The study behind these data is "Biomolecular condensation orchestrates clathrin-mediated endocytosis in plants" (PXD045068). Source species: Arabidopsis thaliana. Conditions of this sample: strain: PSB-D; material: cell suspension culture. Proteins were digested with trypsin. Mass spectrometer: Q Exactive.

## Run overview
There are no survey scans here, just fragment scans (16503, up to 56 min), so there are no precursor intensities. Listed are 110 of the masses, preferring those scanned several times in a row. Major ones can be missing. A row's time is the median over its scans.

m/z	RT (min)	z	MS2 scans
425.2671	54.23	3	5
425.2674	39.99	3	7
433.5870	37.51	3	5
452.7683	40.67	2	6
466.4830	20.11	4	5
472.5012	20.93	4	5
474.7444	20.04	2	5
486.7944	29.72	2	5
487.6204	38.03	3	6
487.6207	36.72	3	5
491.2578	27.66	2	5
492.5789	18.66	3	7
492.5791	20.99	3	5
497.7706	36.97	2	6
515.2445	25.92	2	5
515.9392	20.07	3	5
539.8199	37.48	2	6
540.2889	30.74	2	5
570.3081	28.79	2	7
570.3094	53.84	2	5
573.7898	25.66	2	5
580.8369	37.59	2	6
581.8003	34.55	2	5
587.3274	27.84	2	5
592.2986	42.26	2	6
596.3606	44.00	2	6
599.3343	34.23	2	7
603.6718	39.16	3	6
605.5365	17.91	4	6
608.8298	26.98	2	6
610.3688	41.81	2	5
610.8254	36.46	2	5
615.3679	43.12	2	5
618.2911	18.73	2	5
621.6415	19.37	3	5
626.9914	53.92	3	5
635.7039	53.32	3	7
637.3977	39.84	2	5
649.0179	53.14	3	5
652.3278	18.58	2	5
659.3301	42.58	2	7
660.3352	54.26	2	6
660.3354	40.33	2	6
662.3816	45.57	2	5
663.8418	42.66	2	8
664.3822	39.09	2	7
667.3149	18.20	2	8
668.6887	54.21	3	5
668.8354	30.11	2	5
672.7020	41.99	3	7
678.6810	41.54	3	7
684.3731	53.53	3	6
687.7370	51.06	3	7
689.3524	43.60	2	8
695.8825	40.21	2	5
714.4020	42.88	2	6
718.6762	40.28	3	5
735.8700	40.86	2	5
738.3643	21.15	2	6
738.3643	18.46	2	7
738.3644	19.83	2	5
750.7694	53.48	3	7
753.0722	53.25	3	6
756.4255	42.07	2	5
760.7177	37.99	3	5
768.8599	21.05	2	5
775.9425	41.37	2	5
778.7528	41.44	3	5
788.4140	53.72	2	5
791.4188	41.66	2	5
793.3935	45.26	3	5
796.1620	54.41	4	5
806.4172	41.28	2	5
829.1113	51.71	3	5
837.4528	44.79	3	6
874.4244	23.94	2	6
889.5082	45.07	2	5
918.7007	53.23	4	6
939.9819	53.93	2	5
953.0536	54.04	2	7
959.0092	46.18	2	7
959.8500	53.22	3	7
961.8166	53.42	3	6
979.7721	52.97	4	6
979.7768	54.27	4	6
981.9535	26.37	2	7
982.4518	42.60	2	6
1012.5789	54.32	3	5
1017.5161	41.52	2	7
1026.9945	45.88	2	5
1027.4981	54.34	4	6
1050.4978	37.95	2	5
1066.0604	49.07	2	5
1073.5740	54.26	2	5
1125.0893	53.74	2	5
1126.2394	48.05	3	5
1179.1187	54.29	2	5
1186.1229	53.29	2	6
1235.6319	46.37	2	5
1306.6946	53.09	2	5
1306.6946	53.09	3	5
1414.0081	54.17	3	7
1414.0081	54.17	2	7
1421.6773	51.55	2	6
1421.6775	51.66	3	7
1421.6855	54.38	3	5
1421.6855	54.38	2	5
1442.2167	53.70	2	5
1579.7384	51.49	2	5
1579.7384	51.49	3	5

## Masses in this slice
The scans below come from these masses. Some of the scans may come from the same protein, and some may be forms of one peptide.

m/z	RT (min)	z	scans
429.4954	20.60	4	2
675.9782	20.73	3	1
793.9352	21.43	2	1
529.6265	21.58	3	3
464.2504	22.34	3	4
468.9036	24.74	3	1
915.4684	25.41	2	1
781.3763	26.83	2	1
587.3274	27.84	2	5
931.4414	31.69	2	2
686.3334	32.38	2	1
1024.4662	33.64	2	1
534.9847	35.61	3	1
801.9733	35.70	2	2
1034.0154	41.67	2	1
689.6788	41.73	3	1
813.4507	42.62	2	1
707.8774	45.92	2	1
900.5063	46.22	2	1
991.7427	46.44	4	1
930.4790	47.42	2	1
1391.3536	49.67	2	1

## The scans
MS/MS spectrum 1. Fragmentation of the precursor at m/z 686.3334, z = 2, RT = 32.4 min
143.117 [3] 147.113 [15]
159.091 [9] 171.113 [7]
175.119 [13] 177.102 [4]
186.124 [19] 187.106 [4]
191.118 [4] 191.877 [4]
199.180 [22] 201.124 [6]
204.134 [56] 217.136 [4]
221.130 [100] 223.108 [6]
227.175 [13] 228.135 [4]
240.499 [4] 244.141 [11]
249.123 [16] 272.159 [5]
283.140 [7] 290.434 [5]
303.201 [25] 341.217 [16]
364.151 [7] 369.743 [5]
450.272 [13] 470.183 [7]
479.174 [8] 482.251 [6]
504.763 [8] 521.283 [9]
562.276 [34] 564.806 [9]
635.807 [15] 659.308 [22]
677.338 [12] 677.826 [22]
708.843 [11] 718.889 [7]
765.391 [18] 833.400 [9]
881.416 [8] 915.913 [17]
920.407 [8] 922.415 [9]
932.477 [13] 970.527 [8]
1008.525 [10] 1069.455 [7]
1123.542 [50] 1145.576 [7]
Labelled peaks:
- 147.113: y1
- 159.091: imm(W)
- 186.124: y2-H2O
- 187.106: y2-NH3
- 204.134: y2
- 221.130: a2
- 249.123: b2
- 303.201: y3
- 364.151: b3
- 450.272: y4
- 479.174: b4
- 504.763: y8^2+
- 562.276: y9^2+
- 635.807: y10^2+
- 677.338: precursor-H2O^2+
- 677.826: precursor-NH3^2+
- 765.391: y6
- 1008.525: y8
- 1069.455: b8
- 1123.542: y9
Proposed sequence: TFDDKEWFVGK
Match confidence: 99%

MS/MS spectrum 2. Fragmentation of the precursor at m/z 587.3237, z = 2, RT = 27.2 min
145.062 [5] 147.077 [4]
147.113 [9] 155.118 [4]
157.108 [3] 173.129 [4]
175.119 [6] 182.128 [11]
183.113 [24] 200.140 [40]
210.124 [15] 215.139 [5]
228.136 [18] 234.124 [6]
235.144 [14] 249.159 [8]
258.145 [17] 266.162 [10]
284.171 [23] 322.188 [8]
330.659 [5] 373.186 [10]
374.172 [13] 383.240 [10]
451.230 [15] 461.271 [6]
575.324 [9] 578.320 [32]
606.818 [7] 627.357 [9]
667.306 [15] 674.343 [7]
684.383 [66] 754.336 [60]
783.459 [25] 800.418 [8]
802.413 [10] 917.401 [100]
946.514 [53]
Labelled peaks:
- 147.113: y1
- 200.140: a2
- 210.124: b2-H2O
- 228.136: b2
- 266.162: y2-H2O
- 284.171: y2
- 373.186: b3-H2O
- 374.172: b3-NH3
- 383.240: y3
- 578.320: precursor-H2O^2+
- 627.357: y5
- 684.383: y6
- 783.459: y7
- 946.514: y8
Proposed sequence: QVYVGPFVHK
Match confidence: 99%

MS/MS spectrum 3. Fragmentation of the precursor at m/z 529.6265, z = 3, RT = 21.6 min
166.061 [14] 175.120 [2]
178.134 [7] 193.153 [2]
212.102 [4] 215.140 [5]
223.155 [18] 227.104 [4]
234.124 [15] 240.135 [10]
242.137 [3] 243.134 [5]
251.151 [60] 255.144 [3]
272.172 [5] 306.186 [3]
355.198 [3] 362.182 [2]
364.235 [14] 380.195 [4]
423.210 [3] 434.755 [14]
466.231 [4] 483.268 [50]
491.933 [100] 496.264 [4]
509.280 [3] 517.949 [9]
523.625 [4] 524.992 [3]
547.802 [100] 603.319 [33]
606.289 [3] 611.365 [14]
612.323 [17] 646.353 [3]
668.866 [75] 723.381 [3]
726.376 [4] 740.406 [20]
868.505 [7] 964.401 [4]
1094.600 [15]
Labelled peaks:
- 175.120: y1
- 212.102: int(PN)
- 215.140: int(LE-CO)
- 223.155: a2
- 227.104: int(EP)
- 242.137: y4^2+
- 243.134: int(LE)
- 251.151: b2
- 255.144: y2-NH3
- 272.172: y2
- 306.186: y5^2+
- 355.198: int(PEK)
- 362.182: int(HLE-H2O)
- 364.235: b3
- 380.195: int(HLE)
- 434.755: y7^2+
- 483.268: y4
- 491.933: y12^3+
- 523.625: precursor-H2O^3+
- 547.802: y9^2+
- 603.319: y10-H2O^2+
- 611.365: y5
- 612.323: y10^2+
- 668.866: y11^2+
- 723.381: y6-NH3
- 740.406: y6
- 868.505: y7
- 1094.600: y9
Proposed sequence: LHLEPEKEKPNPR
Match confidence: 99%

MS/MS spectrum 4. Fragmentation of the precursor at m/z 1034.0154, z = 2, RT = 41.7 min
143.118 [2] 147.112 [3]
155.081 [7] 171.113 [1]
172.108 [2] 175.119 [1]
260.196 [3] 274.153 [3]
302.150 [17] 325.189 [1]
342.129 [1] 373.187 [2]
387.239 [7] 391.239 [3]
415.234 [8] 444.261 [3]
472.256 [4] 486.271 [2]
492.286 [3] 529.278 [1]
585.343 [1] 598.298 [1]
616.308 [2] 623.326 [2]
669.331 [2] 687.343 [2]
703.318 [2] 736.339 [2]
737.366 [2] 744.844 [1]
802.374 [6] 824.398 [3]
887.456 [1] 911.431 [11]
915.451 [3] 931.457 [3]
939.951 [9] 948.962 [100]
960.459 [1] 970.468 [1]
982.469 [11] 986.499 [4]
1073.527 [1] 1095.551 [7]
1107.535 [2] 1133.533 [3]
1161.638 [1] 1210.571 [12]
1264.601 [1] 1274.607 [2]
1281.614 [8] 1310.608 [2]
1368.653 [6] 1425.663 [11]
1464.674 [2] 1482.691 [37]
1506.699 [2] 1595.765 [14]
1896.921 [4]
Labelled peaks:
- 143.118: a2
- 147.112: y1
- 155.081: int(PG)
- 171.113: b2
- 260.196: y2
- 302.150: int(PGF)
- 325.189: b4
- 391.239: y3
- 415.234: int(PGFL)
- 444.261: a5
- 472.256: b5
- 492.286: y4
- 529.278: int(PGFLGG)
- 585.343: b6
- 623.326: y5
- 737.366: y6
- 824.398: y7
- 911.431: y8
- 939.951: y19-H2O^2+
- 948.962: y19^2+
- 982.469: y9
- 1095.551: y10
- 1210.571: y11
- 1264.601: y12-NH3
- 1281.614: y12
- 1368.653: y13
- 1425.663: y14
- 1464.674: y15-H2O
- 1482.691: y15
- 1595.765: y16
- 1896.921: y19
Proposed sequence: AVPGFLGGSADLASSNMTMLK
Match confidence: 99%

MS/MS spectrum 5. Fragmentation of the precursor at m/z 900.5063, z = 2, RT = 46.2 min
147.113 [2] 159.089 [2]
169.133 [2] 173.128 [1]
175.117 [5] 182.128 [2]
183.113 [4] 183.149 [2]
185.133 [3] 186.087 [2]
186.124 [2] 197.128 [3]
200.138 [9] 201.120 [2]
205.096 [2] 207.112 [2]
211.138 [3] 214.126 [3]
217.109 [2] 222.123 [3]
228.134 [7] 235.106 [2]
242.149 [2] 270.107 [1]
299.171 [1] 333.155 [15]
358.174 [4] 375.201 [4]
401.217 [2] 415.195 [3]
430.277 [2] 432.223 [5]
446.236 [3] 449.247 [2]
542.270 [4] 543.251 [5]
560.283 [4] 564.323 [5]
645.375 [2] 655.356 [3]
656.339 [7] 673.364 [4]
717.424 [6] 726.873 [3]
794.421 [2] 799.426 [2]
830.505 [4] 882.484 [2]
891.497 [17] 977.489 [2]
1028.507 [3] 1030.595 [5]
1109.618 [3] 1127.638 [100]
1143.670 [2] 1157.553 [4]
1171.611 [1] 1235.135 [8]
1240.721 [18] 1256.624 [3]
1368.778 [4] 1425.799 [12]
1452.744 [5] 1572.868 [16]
Labelled peaks:
- 175.117: y1
- 186.087: int(GQ)
- 200.138: a2
- 205.096: int(FG)
- 228.134: b2
- 242.149: int(QL)
- 299.171: int(GQL)
- 333.155: int(FGQ)
- 358.174: b3-NH3
- 375.201: b3
- 415.195: b4-NH3
- 430.277: y4
- 432.223: b4
- 446.236: int(FGQL)
- 542.270: b5-H2O
- 543.251: b5-NH3
- 560.283: b5
- 564.323: y11^2+
- 655.356: b6-H2O
- 656.339: b6-NH3
- 673.364: b6
- 717.424: y7
- 830.505: y8
- 891.497: precursor-H2O^2+
- 1030.595: y10
- 1109.618: y11-H2O
- 1127.638: y11
- 1240.721: y12
- 1368.778: y13
- 1425.799: y14
- 1572.868: y15
Proposed sequence: QVFGQLPEALSSLALAR
Match confidence: 99%

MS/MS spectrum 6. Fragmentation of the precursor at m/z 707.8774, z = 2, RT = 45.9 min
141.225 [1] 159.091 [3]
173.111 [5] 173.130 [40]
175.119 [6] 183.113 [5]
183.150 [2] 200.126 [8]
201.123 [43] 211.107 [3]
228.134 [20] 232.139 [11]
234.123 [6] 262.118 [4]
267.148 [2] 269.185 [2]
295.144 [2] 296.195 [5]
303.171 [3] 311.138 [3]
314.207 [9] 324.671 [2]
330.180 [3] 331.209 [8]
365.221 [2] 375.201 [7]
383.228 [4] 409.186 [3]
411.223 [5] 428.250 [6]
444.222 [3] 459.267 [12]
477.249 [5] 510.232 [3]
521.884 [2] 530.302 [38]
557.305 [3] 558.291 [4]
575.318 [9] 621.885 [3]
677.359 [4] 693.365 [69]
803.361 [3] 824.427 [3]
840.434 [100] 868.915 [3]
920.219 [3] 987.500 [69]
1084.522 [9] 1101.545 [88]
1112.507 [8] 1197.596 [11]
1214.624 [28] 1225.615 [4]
Labelled peaks:
- 173.130: a2
- 175.119: y1
- 183.113: b2-H2O
- 201.123: b2
- 228.134: int(LN)
- 232.139: y2
- 234.123: int(NF-CO)
- 262.118: int(NF)
- 267.148: int(FF-CO)
- 295.144: int(FF)
- 296.195: b3-H2O
- 311.138: int(FY)
- 314.207: b3
- 331.209: y3
- 375.201: int(LNF)
- 409.186: int(NFF)
- 411.223: b4-NH3
- 428.250: b4
- 459.267: y4
- 510.232: int(FYAQ)
- 530.302: y5
- 557.305: b5-H2O
- 558.291: b5-NH3
- 575.318: b5
- 693.365: y6
- 840.434: y7
- 987.500: y8
- 1084.522: y9-NH3
- 1101.545: y9
- 1197.596: y10-NH3
- 1214.624: y10
Proposed sequence: SLLNFFYAQVGR
Match confidence: 99%

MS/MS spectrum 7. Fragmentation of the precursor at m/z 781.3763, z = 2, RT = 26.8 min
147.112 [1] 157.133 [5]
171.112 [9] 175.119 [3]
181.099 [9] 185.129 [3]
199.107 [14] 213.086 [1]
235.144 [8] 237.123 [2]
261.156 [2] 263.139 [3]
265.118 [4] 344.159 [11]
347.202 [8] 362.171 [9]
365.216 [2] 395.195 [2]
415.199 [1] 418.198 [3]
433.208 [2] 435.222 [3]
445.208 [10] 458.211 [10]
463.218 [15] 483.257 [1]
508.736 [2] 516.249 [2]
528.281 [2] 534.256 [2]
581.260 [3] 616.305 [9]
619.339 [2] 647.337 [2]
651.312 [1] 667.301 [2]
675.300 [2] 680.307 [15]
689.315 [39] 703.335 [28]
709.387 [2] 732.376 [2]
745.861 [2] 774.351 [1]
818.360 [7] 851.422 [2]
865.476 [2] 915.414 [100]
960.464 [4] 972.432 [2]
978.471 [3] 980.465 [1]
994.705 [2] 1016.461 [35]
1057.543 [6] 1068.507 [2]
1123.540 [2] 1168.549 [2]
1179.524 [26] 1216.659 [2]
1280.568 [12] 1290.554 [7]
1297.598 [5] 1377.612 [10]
Labelled peaks:
- 157.133: a2
- 171.112: int(PT-CO)
- 175.119: y1
- 185.129: b2
- 199.107: int(PT)
- 213.086: int(PD)
- 237.123: int(TY-CO)
- 265.118: int(TY)
- 344.159: int(PTY-H2O)
- 347.202: y3
- 362.171: int(PTY)
- 365.216: b4-H2O
- 445.208: y4-NH3
- 458.211: y9^2+
- 463.218: int(PTYT)
- 508.736: y10^2+
- 528.281: b5-H2O
- 581.260: y11-H2O^2+
- 616.305: y6
- 619.339: a6
- 647.337: b6
- 675.300: int(PTYTPD)
- 680.307: y13-H2O^2+
- 689.315: y13^2+
- 703.335: y7
- 745.861: y14^2+
- 818.360: y8
- 915.414: y9
- 1016.461: y10
- 1179.524: y11
- 1280.568: y12
- 1377.612: y13
Proposed sequence: ALPTYTPDSPGDATR
Match confidence: 99%
Another precursor seems to contribute: YVETSESLTGTMNK, charge 2, m/z 780.37; its peaks: y1 147.112, y2 261.156, b2 263.139, y6 651.312, y8 851.422, y9 980.465, y11 1168.549, y12 1297.598

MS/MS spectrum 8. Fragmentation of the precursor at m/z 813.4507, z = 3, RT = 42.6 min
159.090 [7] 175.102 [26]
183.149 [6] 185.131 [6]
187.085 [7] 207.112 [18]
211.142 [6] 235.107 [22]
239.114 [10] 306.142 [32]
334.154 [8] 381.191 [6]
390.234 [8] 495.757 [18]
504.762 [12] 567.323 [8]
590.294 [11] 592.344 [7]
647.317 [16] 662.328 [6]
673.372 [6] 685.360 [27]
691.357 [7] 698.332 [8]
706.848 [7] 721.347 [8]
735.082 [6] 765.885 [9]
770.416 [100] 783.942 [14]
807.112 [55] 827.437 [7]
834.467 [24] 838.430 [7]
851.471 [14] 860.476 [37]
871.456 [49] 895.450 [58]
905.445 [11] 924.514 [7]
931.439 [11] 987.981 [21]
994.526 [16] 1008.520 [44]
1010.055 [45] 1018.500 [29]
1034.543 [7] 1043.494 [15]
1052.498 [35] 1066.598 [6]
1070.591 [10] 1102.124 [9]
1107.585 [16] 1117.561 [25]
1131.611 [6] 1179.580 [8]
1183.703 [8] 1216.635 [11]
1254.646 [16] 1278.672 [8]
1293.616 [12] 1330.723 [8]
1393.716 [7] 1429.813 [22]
Labelled peaks:
- 183.149: int(PL-CO)
- 207.112: a2
- 211.142: int(PL)
- 235.107: b2
- 239.114: int(HT)
- 306.142: b3
- 495.757: y9-H2O^2+
- 504.762: y9^2+
- 590.294: b6
- 592.344: b12^2+
- 673.372: y6
- 735.082: y21^3+
- 770.416: y7
- 783.942: b15^2+
- 807.112: precursor-H2O^3+
- 834.467: b16^2+
- 851.471: y16-H2O^2+
- 860.476: y16^2+
- 871.456: y8
- 924.514: y17^2+
- 1008.520: y9
- 1010.055: y19^2+
- 1066.598: y20^2+
- 1070.591: b11
- 1102.124: y21^2+
- 1107.585: y10
- 1183.703: b12
- 1254.646: y11
- 1429.813: b14
Proposed sequence: SFAIGNKPLAALFVHTPAGELQR at M+1
Match confidence: 99%

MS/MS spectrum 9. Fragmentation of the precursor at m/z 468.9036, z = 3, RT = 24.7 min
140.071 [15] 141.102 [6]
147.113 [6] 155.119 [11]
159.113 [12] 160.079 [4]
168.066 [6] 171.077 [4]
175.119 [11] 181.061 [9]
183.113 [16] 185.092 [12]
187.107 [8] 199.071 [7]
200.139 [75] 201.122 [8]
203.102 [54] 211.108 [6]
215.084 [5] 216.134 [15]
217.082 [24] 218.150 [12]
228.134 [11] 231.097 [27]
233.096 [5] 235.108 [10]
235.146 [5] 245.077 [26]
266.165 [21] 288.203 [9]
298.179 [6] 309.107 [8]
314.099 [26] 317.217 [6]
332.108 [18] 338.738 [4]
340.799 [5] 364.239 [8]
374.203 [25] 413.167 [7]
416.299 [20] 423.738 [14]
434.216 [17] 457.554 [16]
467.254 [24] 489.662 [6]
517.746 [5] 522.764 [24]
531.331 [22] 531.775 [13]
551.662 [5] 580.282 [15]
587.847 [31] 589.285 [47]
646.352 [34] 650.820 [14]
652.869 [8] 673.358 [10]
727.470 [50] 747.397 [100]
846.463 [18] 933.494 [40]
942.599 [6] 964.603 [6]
Labelled peaks:
- 159.113: int(SV-CO)
- 175.119: y1
- 183.113: int(VT-H2O)
- 187.107: int(SV)
- 199.071: int(ES-H2O)
- 200.139: a2
- 201.122: int(VT)
- 211.108: b2-NH3
- 217.082: int(ES)
- 228.134: b2
- 245.077: int(DE)
- 266.165: y4^2+
- 288.203: y2
- 314.099: int(DES-H2O)
- 332.108: int(DES)
- 374.203: y6^2+
- 416.299: y3
- 423.738: y7^2+
- 467.254: y8^2+
- 522.764: y9-H2O^2+
- 531.331: y4
- 531.775: y9^2+
- 580.282: y10-H2O^2+
- 589.285: y10^2+
- 646.352: y5
- 747.397: y6
- 846.463: y7
- 933.494: y8
Proposed sequence: NLDESVTDDKLR
Match confidence: 99%

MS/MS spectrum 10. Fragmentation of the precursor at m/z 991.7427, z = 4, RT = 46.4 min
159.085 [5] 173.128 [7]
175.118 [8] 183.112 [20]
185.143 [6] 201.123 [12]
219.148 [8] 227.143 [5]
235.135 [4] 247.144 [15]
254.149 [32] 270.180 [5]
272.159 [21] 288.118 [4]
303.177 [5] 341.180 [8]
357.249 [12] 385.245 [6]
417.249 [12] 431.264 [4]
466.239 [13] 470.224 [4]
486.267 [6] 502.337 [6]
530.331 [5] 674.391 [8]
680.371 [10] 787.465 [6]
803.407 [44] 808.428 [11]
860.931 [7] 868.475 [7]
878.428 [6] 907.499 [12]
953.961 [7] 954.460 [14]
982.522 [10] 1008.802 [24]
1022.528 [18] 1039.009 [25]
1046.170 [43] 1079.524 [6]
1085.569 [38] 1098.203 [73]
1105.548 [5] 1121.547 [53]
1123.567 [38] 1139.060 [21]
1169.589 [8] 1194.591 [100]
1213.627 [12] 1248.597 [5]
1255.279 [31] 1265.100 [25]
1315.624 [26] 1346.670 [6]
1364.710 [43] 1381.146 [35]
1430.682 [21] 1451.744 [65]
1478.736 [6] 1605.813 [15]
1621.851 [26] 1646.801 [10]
Labelled peaks:
- 173.128: a2
- 175.118: y1
- 183.112: b2-H2O
- 201.123: b2
- 254.149: b3-H2O
- 270.180: int(GVI)
- 272.159: b3
- 288.118: int(SEA)
- 357.249: a4
- 385.245: b4
- 803.407: y14^2+
- 860.931: y15^2+
- 953.961: y17^2+
- 954.460: y17^2+ 13C
- 1039.009: y19^2+
- 1046.170: y28^3+
- 1085.569: y9
- 1098.203: y30^3+
- 1139.060: y21^2+
- 1213.627: y10
- 1255.279: y35^3+
- 1265.100: y23^2+
- 1315.624: y24^2+
- 1381.146: y25^2+
- 1430.682: y26^2+
- 1451.744: y12
- 1605.813: y14
- 1646.801: y30^2+
Proposed sequence: ISALSEAGVIYVMTHDSIGLGEDGPTHQPIEHLSSFR
Match confidence: 99%

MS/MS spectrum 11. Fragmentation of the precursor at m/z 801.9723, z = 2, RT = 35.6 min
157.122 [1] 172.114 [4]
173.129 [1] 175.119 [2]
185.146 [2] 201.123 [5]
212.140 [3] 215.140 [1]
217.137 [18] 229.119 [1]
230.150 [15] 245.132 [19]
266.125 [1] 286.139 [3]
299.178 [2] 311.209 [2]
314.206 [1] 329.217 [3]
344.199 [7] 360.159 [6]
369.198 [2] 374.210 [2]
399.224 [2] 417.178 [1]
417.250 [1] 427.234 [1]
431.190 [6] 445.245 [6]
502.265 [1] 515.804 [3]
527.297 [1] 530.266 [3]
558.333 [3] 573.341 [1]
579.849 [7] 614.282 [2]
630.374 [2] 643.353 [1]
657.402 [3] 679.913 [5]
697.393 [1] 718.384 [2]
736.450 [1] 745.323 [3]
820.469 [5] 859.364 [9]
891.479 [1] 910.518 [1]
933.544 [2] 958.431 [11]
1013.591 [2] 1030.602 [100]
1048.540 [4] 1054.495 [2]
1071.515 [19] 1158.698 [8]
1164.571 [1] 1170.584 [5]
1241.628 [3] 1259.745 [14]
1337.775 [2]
Labelled peaks:
- 173.129: int(VT-CO)
- 175.119: y1
- 201.123: int(VT)
- 212.140: int(TK-H2O)
- 217.137: a2
- 230.150: int(TK)
- 245.132: b2
- 311.209: int(VTK-H2O)
- 314.206: int(IVT)
- 329.217: int(VTK)
- 344.199: b3
- 374.210: y3
- 417.250: a4
- 427.234: b4-H2O
- 445.245: b4
- 515.804: y9^2+
- 558.333: y5
- 573.341: b5
- 579.849: y10^2+
- 630.374: y11^2+
- 657.402: y6
- 679.913: y12^2+
- 736.450: y13^2+
- 820.469: y7
- 933.544: y8
- 1030.602: y9
- 1158.698: y10
- 1259.745: y11
Proposed sequence: MIVTKPLYVALAQR
Match confidence: 99%
Another precursor seems to contribute: MLDAVLVNMNMHGR, charge 2, m/z 800.89; its peaks: b3 360.159, y3 369.198, b5 530.266, y5 614.282, y6 745.323, y7 859.364, y8 958.431, y9 1071.515, y10 1170.584, y11 1241.628

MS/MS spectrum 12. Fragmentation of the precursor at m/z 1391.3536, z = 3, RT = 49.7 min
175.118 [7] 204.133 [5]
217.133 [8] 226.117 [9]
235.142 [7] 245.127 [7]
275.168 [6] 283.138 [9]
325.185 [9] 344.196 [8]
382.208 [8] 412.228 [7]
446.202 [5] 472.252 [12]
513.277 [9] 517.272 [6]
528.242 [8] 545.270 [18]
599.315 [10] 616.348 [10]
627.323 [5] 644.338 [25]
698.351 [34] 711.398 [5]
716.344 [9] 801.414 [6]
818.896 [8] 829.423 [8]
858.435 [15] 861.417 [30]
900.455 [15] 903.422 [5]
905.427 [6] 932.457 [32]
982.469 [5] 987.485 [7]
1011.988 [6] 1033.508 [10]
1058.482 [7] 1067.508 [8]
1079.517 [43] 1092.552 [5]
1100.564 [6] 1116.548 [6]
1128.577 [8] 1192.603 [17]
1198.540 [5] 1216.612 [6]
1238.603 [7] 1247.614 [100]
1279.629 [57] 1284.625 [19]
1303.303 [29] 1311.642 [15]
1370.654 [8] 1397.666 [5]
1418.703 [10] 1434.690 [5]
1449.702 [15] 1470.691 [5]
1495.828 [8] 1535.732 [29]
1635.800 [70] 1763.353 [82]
Labelled peaks:
- 204.133: y2
- 226.117: int(PQ)
- 235.142: a2
- 245.127: b2-H2O
- 275.168: y3
- 283.138: int(GPQ)
- 325.185: int(PQV)
- 344.196: int(PFV)
- 382.208: int(GPQV)
- 412.228: y4
- 446.202: int(YGPQ)
- 472.252: int(VQPF)
- 513.277: y5
- 517.272: a5
- 528.242: b5-NH3
- 545.270: b5
- 627.323: b6-NH3
- 644.338: b6
- 698.351: y7
- 818.896: y16^2+
- 829.423: b8
- 861.417: y8
- 900.455: b9
- 932.457: y9
- 987.485: b10
- 1011.988: y20^2+
- 1067.508: y21-NH3^2+
- 1079.517: y10
- 1100.564: b11
- 1116.548: y22-H2O^2+
- 1192.603: y11
- 1238.603: y24-H2O^2+
- 1247.614: y24^2+
- 1279.629: y12
- 1303.303: y38^3+
- 1311.642: y25^2+
- 1418.703: y27^2+
- 1449.702: b14
- 1535.732: y29^2+
- 1635.800: y31^2+
Proposed sequence: VYGPQVGQASLFSDVQPFVQSALDGSNVSIFAYGQTHAGK at M+2
Match confidence: 95%

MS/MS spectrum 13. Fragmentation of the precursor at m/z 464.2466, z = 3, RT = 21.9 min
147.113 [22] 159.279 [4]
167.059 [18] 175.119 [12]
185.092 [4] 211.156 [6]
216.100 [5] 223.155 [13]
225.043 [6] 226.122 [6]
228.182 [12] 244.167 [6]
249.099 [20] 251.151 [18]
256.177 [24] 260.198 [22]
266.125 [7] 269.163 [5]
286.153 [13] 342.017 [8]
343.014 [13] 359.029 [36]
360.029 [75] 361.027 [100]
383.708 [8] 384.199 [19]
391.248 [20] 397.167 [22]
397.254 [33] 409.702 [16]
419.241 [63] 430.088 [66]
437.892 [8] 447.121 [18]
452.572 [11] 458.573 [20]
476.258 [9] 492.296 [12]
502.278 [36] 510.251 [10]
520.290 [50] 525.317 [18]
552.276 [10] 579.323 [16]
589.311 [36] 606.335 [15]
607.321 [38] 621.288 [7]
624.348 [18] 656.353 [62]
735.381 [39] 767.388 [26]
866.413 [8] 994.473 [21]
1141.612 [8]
Labelled peaks:
- 147.113: y1
- 216.100: int(SQ)
- 223.155: int(HL-CO)
- 228.182: a2
- 251.151: int(HL)
- 256.177: b2
- 260.198: y2
- 266.125: int(QH)
- 384.199: y6-NH3^2+
- 391.248: a3
- 397.167: int(MQH)
- 397.254: y3
- 419.241: b3
- 458.573: precursor-NH3^3+
- 492.296: a4
- 502.278: b4-H2O
- 510.251: int(MQHL)
- 520.290: b4
- 525.317: y4
- 579.323: a5
- 589.311: b5-H2O
- 607.321: b5
- 656.353: y5
- 735.381: b6
- 767.388: y6-NH3
- 866.413: b7
- 994.473: b8
Proposed sequence: RVYTSQMQHLK
Match confidence: 99%

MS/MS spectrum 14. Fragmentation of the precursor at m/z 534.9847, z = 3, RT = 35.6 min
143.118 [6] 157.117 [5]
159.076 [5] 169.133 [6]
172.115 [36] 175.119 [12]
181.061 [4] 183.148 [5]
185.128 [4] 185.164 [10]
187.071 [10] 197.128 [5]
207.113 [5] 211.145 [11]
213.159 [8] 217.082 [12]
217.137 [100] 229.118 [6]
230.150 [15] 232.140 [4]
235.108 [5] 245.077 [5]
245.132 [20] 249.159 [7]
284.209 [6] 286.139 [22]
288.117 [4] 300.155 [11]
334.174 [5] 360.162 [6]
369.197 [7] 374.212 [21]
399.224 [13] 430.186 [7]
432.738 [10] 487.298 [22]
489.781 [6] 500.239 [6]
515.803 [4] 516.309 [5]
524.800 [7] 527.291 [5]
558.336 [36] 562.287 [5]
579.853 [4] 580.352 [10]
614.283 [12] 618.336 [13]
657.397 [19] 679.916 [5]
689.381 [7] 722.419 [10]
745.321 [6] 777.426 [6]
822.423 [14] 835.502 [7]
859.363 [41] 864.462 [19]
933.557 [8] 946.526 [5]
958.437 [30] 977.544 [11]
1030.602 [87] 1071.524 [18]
Same neutral mass as scan 11, in a different charge state and at about the same time. The peaks in common include scan 11's y3, y5, y6, y8, y9, y9^2+, y10^2+ and y12^2+.
Labelled peaks:
- 175.119: y1
- 183.148: int(PL-CO)
- 185.128: int(AL)
- 185.164: int(IV-CO)
- 211.145: int(PL)
- 213.159: int(IV)
- 217.137: a2
- 230.150: int(TK)
- 245.132: b2
- 334.174: int(YVA)
- 374.212: y3
- 487.298: y4
- 515.803: y9^2+
- 558.336: y5
- 579.853: y10^2+
- 657.397: y6
- 679.916: y12^2+
- 933.557: y8
- 946.526: b8
- 1030.602: y9
Proposed sequence: MIVTKPLYVALAQR
Match confidence: 99%
Another precursor seems to contribute: MLDAVLVNMNMHGR, charge 3, m/z 534.26; its peaks: y2 232.140, y3 369.197, y4 500.239, y5 614.283, y6 745.321, y7 859.363, y8 958.437

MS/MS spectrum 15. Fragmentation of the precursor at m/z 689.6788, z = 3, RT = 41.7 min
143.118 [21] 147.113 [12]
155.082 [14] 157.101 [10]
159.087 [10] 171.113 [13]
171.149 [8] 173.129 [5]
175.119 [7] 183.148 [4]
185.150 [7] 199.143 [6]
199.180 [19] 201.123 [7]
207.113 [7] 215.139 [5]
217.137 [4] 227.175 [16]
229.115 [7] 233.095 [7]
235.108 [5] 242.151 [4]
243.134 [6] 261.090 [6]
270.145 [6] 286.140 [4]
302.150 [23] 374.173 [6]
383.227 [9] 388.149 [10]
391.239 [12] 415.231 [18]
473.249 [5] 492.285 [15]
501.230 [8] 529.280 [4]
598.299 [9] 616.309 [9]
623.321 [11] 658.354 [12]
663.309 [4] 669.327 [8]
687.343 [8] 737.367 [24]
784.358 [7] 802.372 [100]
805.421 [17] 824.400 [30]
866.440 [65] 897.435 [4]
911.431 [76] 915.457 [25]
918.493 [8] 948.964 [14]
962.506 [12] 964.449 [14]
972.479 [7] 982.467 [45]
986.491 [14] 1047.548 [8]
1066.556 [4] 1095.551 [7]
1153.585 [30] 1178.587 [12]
The same neutral mass as scan 4, at another charge and at about the same time. Recurring here: that scan's y4, y5, y6, y7, y8, y9, y10 and y19^2+.
Labelled peaks:
- 143.118: a2
- 147.113: y1
- 171.113: b2
- 302.150: int(PGF)
- 391.239: y3
- 415.231: int(PGFL)
- 492.285: y4
- 529.280: int(PGFLGG)
- 623.321: y5
- 737.367: y6
- 824.400: y7
- 911.431: y8
- 948.964: y19^2+
- 964.449: y9-H2O
- 972.479: b11
- 982.467: y9
- 1095.551: y10
Proposed sequence: AVPGFLGGSADLASSNMTMLK
Match confidence: 99%

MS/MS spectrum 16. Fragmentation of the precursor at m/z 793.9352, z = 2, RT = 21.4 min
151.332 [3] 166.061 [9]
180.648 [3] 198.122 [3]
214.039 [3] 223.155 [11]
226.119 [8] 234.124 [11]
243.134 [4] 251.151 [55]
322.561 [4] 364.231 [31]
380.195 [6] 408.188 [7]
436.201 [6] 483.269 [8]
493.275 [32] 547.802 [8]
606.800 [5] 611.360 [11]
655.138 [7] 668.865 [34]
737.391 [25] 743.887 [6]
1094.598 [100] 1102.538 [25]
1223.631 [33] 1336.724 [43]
Same neutral mass as scan 3, in a different charge state and at about the same time. The peaks in common include scan 3's b2, b3, y4, y5, y9, y9^2+ and y11^2+.
Labelled peaks:
- 223.155: a2
- 243.134: int(LE)
- 251.151: b2
- 364.231: b3
- 380.195: int(HLE)
- 483.269: y4
- 493.275: b4
- 547.802: y9^2+
- 611.360: y5
- 668.865: y11^2+
- 737.391: y12^2+
- 1094.598: y9
- 1223.631: y10
- 1336.724: y11
Proposed sequence: LHLEPEKEKPNPR
Match confidence: 99%

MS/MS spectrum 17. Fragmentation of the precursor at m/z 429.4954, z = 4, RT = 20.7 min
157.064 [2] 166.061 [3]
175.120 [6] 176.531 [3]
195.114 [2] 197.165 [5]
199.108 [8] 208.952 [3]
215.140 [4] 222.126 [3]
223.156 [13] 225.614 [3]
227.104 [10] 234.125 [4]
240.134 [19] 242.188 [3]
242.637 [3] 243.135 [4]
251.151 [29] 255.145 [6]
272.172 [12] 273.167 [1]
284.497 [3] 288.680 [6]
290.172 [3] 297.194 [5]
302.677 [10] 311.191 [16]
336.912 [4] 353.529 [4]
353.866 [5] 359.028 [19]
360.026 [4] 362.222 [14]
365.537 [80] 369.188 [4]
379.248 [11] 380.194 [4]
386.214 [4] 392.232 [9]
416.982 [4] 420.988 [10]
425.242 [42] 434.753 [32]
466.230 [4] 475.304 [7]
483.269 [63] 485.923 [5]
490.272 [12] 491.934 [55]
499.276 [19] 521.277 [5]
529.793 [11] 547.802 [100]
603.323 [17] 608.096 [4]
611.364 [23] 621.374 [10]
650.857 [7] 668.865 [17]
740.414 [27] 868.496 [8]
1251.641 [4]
Relative to scan 3, the neutral mass is about 128.09 Da heavier. Shared peaks include that scan's y4, y5, y6, y7, y7^2+, y9^2+, y11^2+ and y12^3+. Shifted by that mass: that scan's b2 to 379.248 (b3 here).
Labelled peaks:
- 175.120: y1
- 199.108: int(EP-CO)
- 215.140: int(LE-CO)
- 223.156: int(LH-CO)
- 227.104: int(EP)
- 242.188: b2
- 243.135: int(LE)
- 251.151: int(LH)
- 255.145: y2-NH3
- 272.172: y2
- 290.172: y7^3+
- 302.677: b5-NH3^2+
- 311.191: b5^2+
- 362.222: b3-NH3
- 365.537: y9^3+
- 369.188: y3-NH3
- 379.248: b3
- 380.194: int(HLE)
- 386.214: y3
- 425.242: precursor-NH3^4+
- 434.753: y7^2+
- 475.304: b4-NH3
- 483.269: y4
- 490.272: y8-H2O^2+
- 491.934: y12^3+
- 499.276: y8^2+
- 547.802: y9^2+
- 603.323: y10-H2O^2+
- 611.364: y5
- 621.374: b5
- 668.865: y11^2+
- 740.414: y6
- 868.496: y7
Proposed sequence: KLHLEPEKEKPNPR
Match confidence: 99%

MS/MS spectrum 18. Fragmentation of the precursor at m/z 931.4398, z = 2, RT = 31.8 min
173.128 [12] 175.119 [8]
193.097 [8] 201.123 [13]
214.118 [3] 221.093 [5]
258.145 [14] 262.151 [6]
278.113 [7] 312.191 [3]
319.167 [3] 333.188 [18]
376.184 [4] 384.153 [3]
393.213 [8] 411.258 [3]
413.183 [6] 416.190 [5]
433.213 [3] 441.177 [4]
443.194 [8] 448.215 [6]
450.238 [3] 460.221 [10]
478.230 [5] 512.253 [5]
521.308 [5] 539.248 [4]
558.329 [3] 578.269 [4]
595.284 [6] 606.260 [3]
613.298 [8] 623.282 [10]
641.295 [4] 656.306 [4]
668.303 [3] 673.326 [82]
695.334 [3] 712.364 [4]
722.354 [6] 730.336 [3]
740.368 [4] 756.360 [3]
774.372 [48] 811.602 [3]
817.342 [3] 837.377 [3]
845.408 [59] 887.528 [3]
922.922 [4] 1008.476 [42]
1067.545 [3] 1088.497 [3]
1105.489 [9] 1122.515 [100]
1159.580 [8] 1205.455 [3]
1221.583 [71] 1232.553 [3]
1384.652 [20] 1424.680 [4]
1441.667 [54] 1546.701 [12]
Labelled peaks:
- 173.128: a2
- 175.119: y1
- 193.097: int(GY-CO)
- 201.123: b2
- 214.118: int(VN)
- 221.093: int(GY)
- 258.145: b3
- 262.151: y2
- 278.113: int(NY)
- 333.188: y3
- 384.153: int(YGY)
- 441.177: int(GYGY)
- 448.215: y4
- 450.238: a5
- 460.221: b5-H2O
- 478.230: b5
- 613.298: a6
- 623.282: b6-H2O
- 641.295: b6
- 656.306: y6-NH3
- 673.326: y6
- 712.364: a7
- 722.354: b7-H2O
- 740.368: b7
- 756.360: y7-H2O
- 774.372: y7
- 837.377: b8-NH3
- 845.408: y8
- 922.922: precursor-NH3^2+
- 1008.476: y9
- 1088.497: b10
- 1105.489: y10-NH3
- 1122.515: y10
- 1221.583: y11
- 1384.652: y12
- 1441.667: y13
Proposed sequence: SLGYGYVNYATPQDASR
Match confidence: 99%

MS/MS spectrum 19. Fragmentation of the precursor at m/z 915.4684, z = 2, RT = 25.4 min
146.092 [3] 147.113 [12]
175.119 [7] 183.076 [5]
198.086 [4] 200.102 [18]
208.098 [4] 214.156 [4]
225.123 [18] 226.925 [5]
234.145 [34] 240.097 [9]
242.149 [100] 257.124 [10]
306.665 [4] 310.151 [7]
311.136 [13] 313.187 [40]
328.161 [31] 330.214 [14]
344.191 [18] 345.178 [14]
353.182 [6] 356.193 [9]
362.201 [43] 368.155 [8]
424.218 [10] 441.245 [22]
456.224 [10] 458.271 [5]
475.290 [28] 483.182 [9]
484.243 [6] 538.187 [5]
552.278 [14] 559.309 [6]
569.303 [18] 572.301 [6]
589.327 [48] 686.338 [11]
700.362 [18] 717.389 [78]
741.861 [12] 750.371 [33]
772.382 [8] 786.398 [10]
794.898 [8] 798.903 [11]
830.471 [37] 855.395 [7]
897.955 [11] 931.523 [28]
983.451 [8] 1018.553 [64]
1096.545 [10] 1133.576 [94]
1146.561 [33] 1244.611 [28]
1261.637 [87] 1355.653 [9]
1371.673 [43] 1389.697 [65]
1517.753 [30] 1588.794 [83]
Labelled peaks:
- 147.113: y1
- 200.102: int(QA)
- 214.156: a2
- 225.123: b2-NH3
- 234.145: y2
- 242.149: b2
- 257.124: int(QQ)
- 313.187: b3
- 328.161: int(QAQ)
- 344.191: y3-H2O
- 345.178: y3-NH3
- 356.193: int(IQN)
- 362.201: y3
- 424.218: b4-NH3
- 441.245: b4
- 475.290: y4
- 552.278: b5-NH3
- 569.303: b5
- 572.301: y5-NH3
- 589.327: y5
- 700.362: y6-NH3
- 717.389: y6
- 750.371: y13-H2O^2+
- 794.898: y14^2+
- 830.471: y7
- 931.523: y8
- 1018.553: y9
- 1133.576: y10
- 1244.611: y11-NH3
- 1261.637: y11
- 1355.653: b12
- 1371.673: y12-H2O
- 1389.697: y12
- 1517.753: y13
- 1588.794: y14
Proposed sequence: LQAQQQDSTIQNLQSK
Match confidence: 99%

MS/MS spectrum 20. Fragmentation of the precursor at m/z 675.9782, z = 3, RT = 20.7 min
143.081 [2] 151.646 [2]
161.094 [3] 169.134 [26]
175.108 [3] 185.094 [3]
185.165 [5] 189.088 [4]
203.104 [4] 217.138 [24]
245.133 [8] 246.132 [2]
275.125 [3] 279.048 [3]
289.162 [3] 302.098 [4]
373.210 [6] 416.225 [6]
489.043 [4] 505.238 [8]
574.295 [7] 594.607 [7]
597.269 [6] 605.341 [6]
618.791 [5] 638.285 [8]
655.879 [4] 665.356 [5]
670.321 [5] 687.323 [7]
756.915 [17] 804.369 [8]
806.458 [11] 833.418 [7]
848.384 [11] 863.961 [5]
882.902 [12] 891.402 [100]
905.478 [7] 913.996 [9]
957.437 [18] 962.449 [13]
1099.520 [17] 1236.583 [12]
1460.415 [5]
Labelled peaks:
- 161.094: int(TS-CO)
- 185.094: int(PS)
- 189.088: int(TS)
- 217.138: a2
- 245.133: b2
- 275.125: int(HH)
- 416.225: y4
- 574.295: y6
- 594.607: y17^3+
- 597.269: b10^2+
- 618.791: y12^2+
- 638.285: y18^3+
- 687.323: y13^2+
- 804.369: y15^2+
- 833.418: y9
- 882.902: b17^2+
- 891.402: y17^2+
- 962.449: y10
- 1099.520: y11
- 1236.583: y12
Proposed sequence: LMSSSFHHHETSASAGPSR
Match confidence: 99%

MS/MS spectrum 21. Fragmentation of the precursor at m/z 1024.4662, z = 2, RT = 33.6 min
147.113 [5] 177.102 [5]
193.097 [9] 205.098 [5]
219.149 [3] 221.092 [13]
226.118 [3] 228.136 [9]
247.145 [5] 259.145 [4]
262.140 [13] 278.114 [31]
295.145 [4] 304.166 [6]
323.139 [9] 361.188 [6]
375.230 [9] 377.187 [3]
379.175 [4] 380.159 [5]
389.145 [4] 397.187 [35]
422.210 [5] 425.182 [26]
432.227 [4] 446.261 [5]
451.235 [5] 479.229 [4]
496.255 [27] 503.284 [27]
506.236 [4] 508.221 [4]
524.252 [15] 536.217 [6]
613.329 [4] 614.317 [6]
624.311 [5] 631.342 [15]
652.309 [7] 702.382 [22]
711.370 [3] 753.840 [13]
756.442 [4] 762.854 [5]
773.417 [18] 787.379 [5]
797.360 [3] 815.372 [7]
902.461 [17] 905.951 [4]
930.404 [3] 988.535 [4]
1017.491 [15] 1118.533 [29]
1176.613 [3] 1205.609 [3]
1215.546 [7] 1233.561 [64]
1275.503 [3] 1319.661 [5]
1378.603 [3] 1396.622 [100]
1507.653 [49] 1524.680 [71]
Labelled peaks:
- 147.113: y1
- 177.102: int(GF-CO)
- 193.097: a2
- 205.098: int(GF)
- 219.149: int(FV-CO)
- 221.092: b2
- 228.136: int(VQ)
- 247.145: int(FV)
- 262.140: y2
- 278.114: b3
- 304.166: int(GFV)
- 397.187: a4
- 425.182: b4
- 432.227: int(GFVQ)
- 446.261: y4
- 496.255: a5
- 503.284: y5
- 506.236: b5-H2O
- 524.252: b5
- 613.329: y6-H2O
- 614.317: y6-NH3
- 624.311: a6
- 631.342: y6
- 652.309: b6
- 702.382: y7
- 753.840: y14-H2O^2+
- 773.417: y8
- 787.379: a7
- 797.360: b7-H2O
- 815.372: b7
- 902.461: y9
- 930.404: b8
- 1017.491: y10
- 1118.533: y11
- 1215.546: y12-H2O
- 1233.561: y12
- 1378.603: y13-H2O
- 1396.622: y13
- 1507.653: y14-NH3
- 1524.680: y14
Proposed sequence: GYGFVQYDTDEAAQGAIDK
Match confidence: 99%

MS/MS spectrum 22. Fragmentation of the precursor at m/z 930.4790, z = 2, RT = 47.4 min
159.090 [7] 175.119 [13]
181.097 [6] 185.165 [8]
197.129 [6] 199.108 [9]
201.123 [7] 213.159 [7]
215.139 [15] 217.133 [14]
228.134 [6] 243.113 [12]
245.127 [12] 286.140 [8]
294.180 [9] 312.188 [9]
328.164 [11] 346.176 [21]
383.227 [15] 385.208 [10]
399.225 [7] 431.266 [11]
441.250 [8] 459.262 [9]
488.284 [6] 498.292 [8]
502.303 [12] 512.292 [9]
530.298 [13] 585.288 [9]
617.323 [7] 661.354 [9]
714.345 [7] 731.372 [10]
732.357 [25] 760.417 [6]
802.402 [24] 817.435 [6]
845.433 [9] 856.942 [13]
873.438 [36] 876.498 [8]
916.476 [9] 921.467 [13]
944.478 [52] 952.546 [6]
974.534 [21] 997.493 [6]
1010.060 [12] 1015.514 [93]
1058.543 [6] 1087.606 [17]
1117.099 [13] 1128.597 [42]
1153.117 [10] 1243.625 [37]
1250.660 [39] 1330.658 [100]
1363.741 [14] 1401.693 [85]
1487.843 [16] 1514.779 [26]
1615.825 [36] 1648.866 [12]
Labelled peaks:
- 175.119: y1
- 181.097: int(PT-H2O)
- 197.129: int(TL-H2O)
- 199.108: int(PT)
- 215.139: int(TL)
- 217.133: a2
- 245.127: b2
- 328.164: b3-H2O
- 346.176: b3
- 383.227: int(PTLA)
- 431.266: a4
- 441.250: b4-H2O
- 459.262: b4
- 488.284: y4
- 502.303: a5
- 512.292: b5-H2O
- 530.298: b5
- 585.288: int(PTLASD)
- 617.323: b6
- 714.345: b7-H2O
- 731.372: y6
- 732.357: b7
- 802.402: y7
- 845.433: b8
- 856.942: y17^2+
- 873.438: y8
- 916.476: b9
- 921.467: precursor-H2O^2+
- 944.478: y9
- 997.493: y10-H2O
- 1015.514: y10
- 1058.543: b11
- 1128.597: y11
- 1243.625: b13
- 1330.658: y13
- 1401.693: y14
- 1514.779: y15
- 1615.825: y16
Proposed sequence: FPTLASDIAAAANEALER
Match confidence: 99%

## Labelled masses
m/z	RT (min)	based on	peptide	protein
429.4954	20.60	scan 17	KLHLEPEKEKPNPR	DRP1C
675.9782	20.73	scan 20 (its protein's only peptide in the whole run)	LMSSSFHHHETSASAGPSR	KIPK1 (rests on one peptide)
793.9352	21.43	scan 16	LHLEPEKEKPNPR	DRP1C
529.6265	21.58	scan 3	LHLEPEKEKPNPR	DRP1C
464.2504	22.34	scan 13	RVYTSQMQHLK	KIN14B
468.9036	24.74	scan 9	NLDESVTDDKLR	PAB8
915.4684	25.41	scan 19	LQAQQQDSTIQNLQSK	KIN14B
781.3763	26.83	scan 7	ALPTYTPDSPGDATR	TKL-2
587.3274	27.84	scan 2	QVYVGPFVHK	PAB8
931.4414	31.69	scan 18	SLGYGYVNYATPQDASR	PAB8
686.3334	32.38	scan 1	TFDDKEWFVGK	PAB8
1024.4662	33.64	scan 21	GYGFVQYDTDEAAQGAIDK	PAB8
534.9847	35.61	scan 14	MIVTKPLYVALAQR	PAB8
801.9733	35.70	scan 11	MIVTKPLYVALAQR	PAB8
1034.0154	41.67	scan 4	AVPGFLGGSADLASSNMTMLK	TKL-2
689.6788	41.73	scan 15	AVPGFLGGSADLASSNMTMLK	TKL-2
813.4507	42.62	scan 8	SFAIGNKPLAALFVHTPAGELQR at M+1	KIN14B
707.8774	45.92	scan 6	SLLNFFYAQVGR	DRP1C
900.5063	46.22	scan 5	QVFGQLPEALSSLALAR	KIN14B
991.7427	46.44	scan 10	ISALSEAGVIYVMTHDSIGLGEDGPTHQPIEHLSSFR	TKL-2
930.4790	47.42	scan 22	FPTLASDIAAAANEALER	DRP1C
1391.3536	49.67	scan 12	VYGPQVGQASLFSDVQPFVQSALDGSNVSIFAYGQTHAGK at M+2	KIN14B

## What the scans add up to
- Scans 1, 2, 9, 11, 14, 18 and 21: 6 peptides of Polyadenylate-binding protein 8 (PAB8, Q9FXA2). These scans cover residues 85-101, 174-192, 202-211, 288-298, 333-344 and 391-404 of its 671 residues.
- Scans 3, 6, 16, 17 and 22: 4 peptides of Phragmoplastin DRP1C (DRP1C, Q8LF21). These scans cover residues 451-468, 495-508 and 560-571 of its 614 residues.
- Scans 4, 7, 10 and 15: 3 peptides of Transketolase-2, chloroplastic (TKL-2, F4IW47). These scans cover residues 420-434, 447-467 and 525-561 of its 741 residues.
- Scans 5, 8, 12, 13 and 19: 5 peptides of Kinesin-like protein KIN-14B (KIN14B, Q9FKP4). These scans cover residues 186-225, 562-577, 885-907, 971-981 and 1206-1222 of its 1264 residues.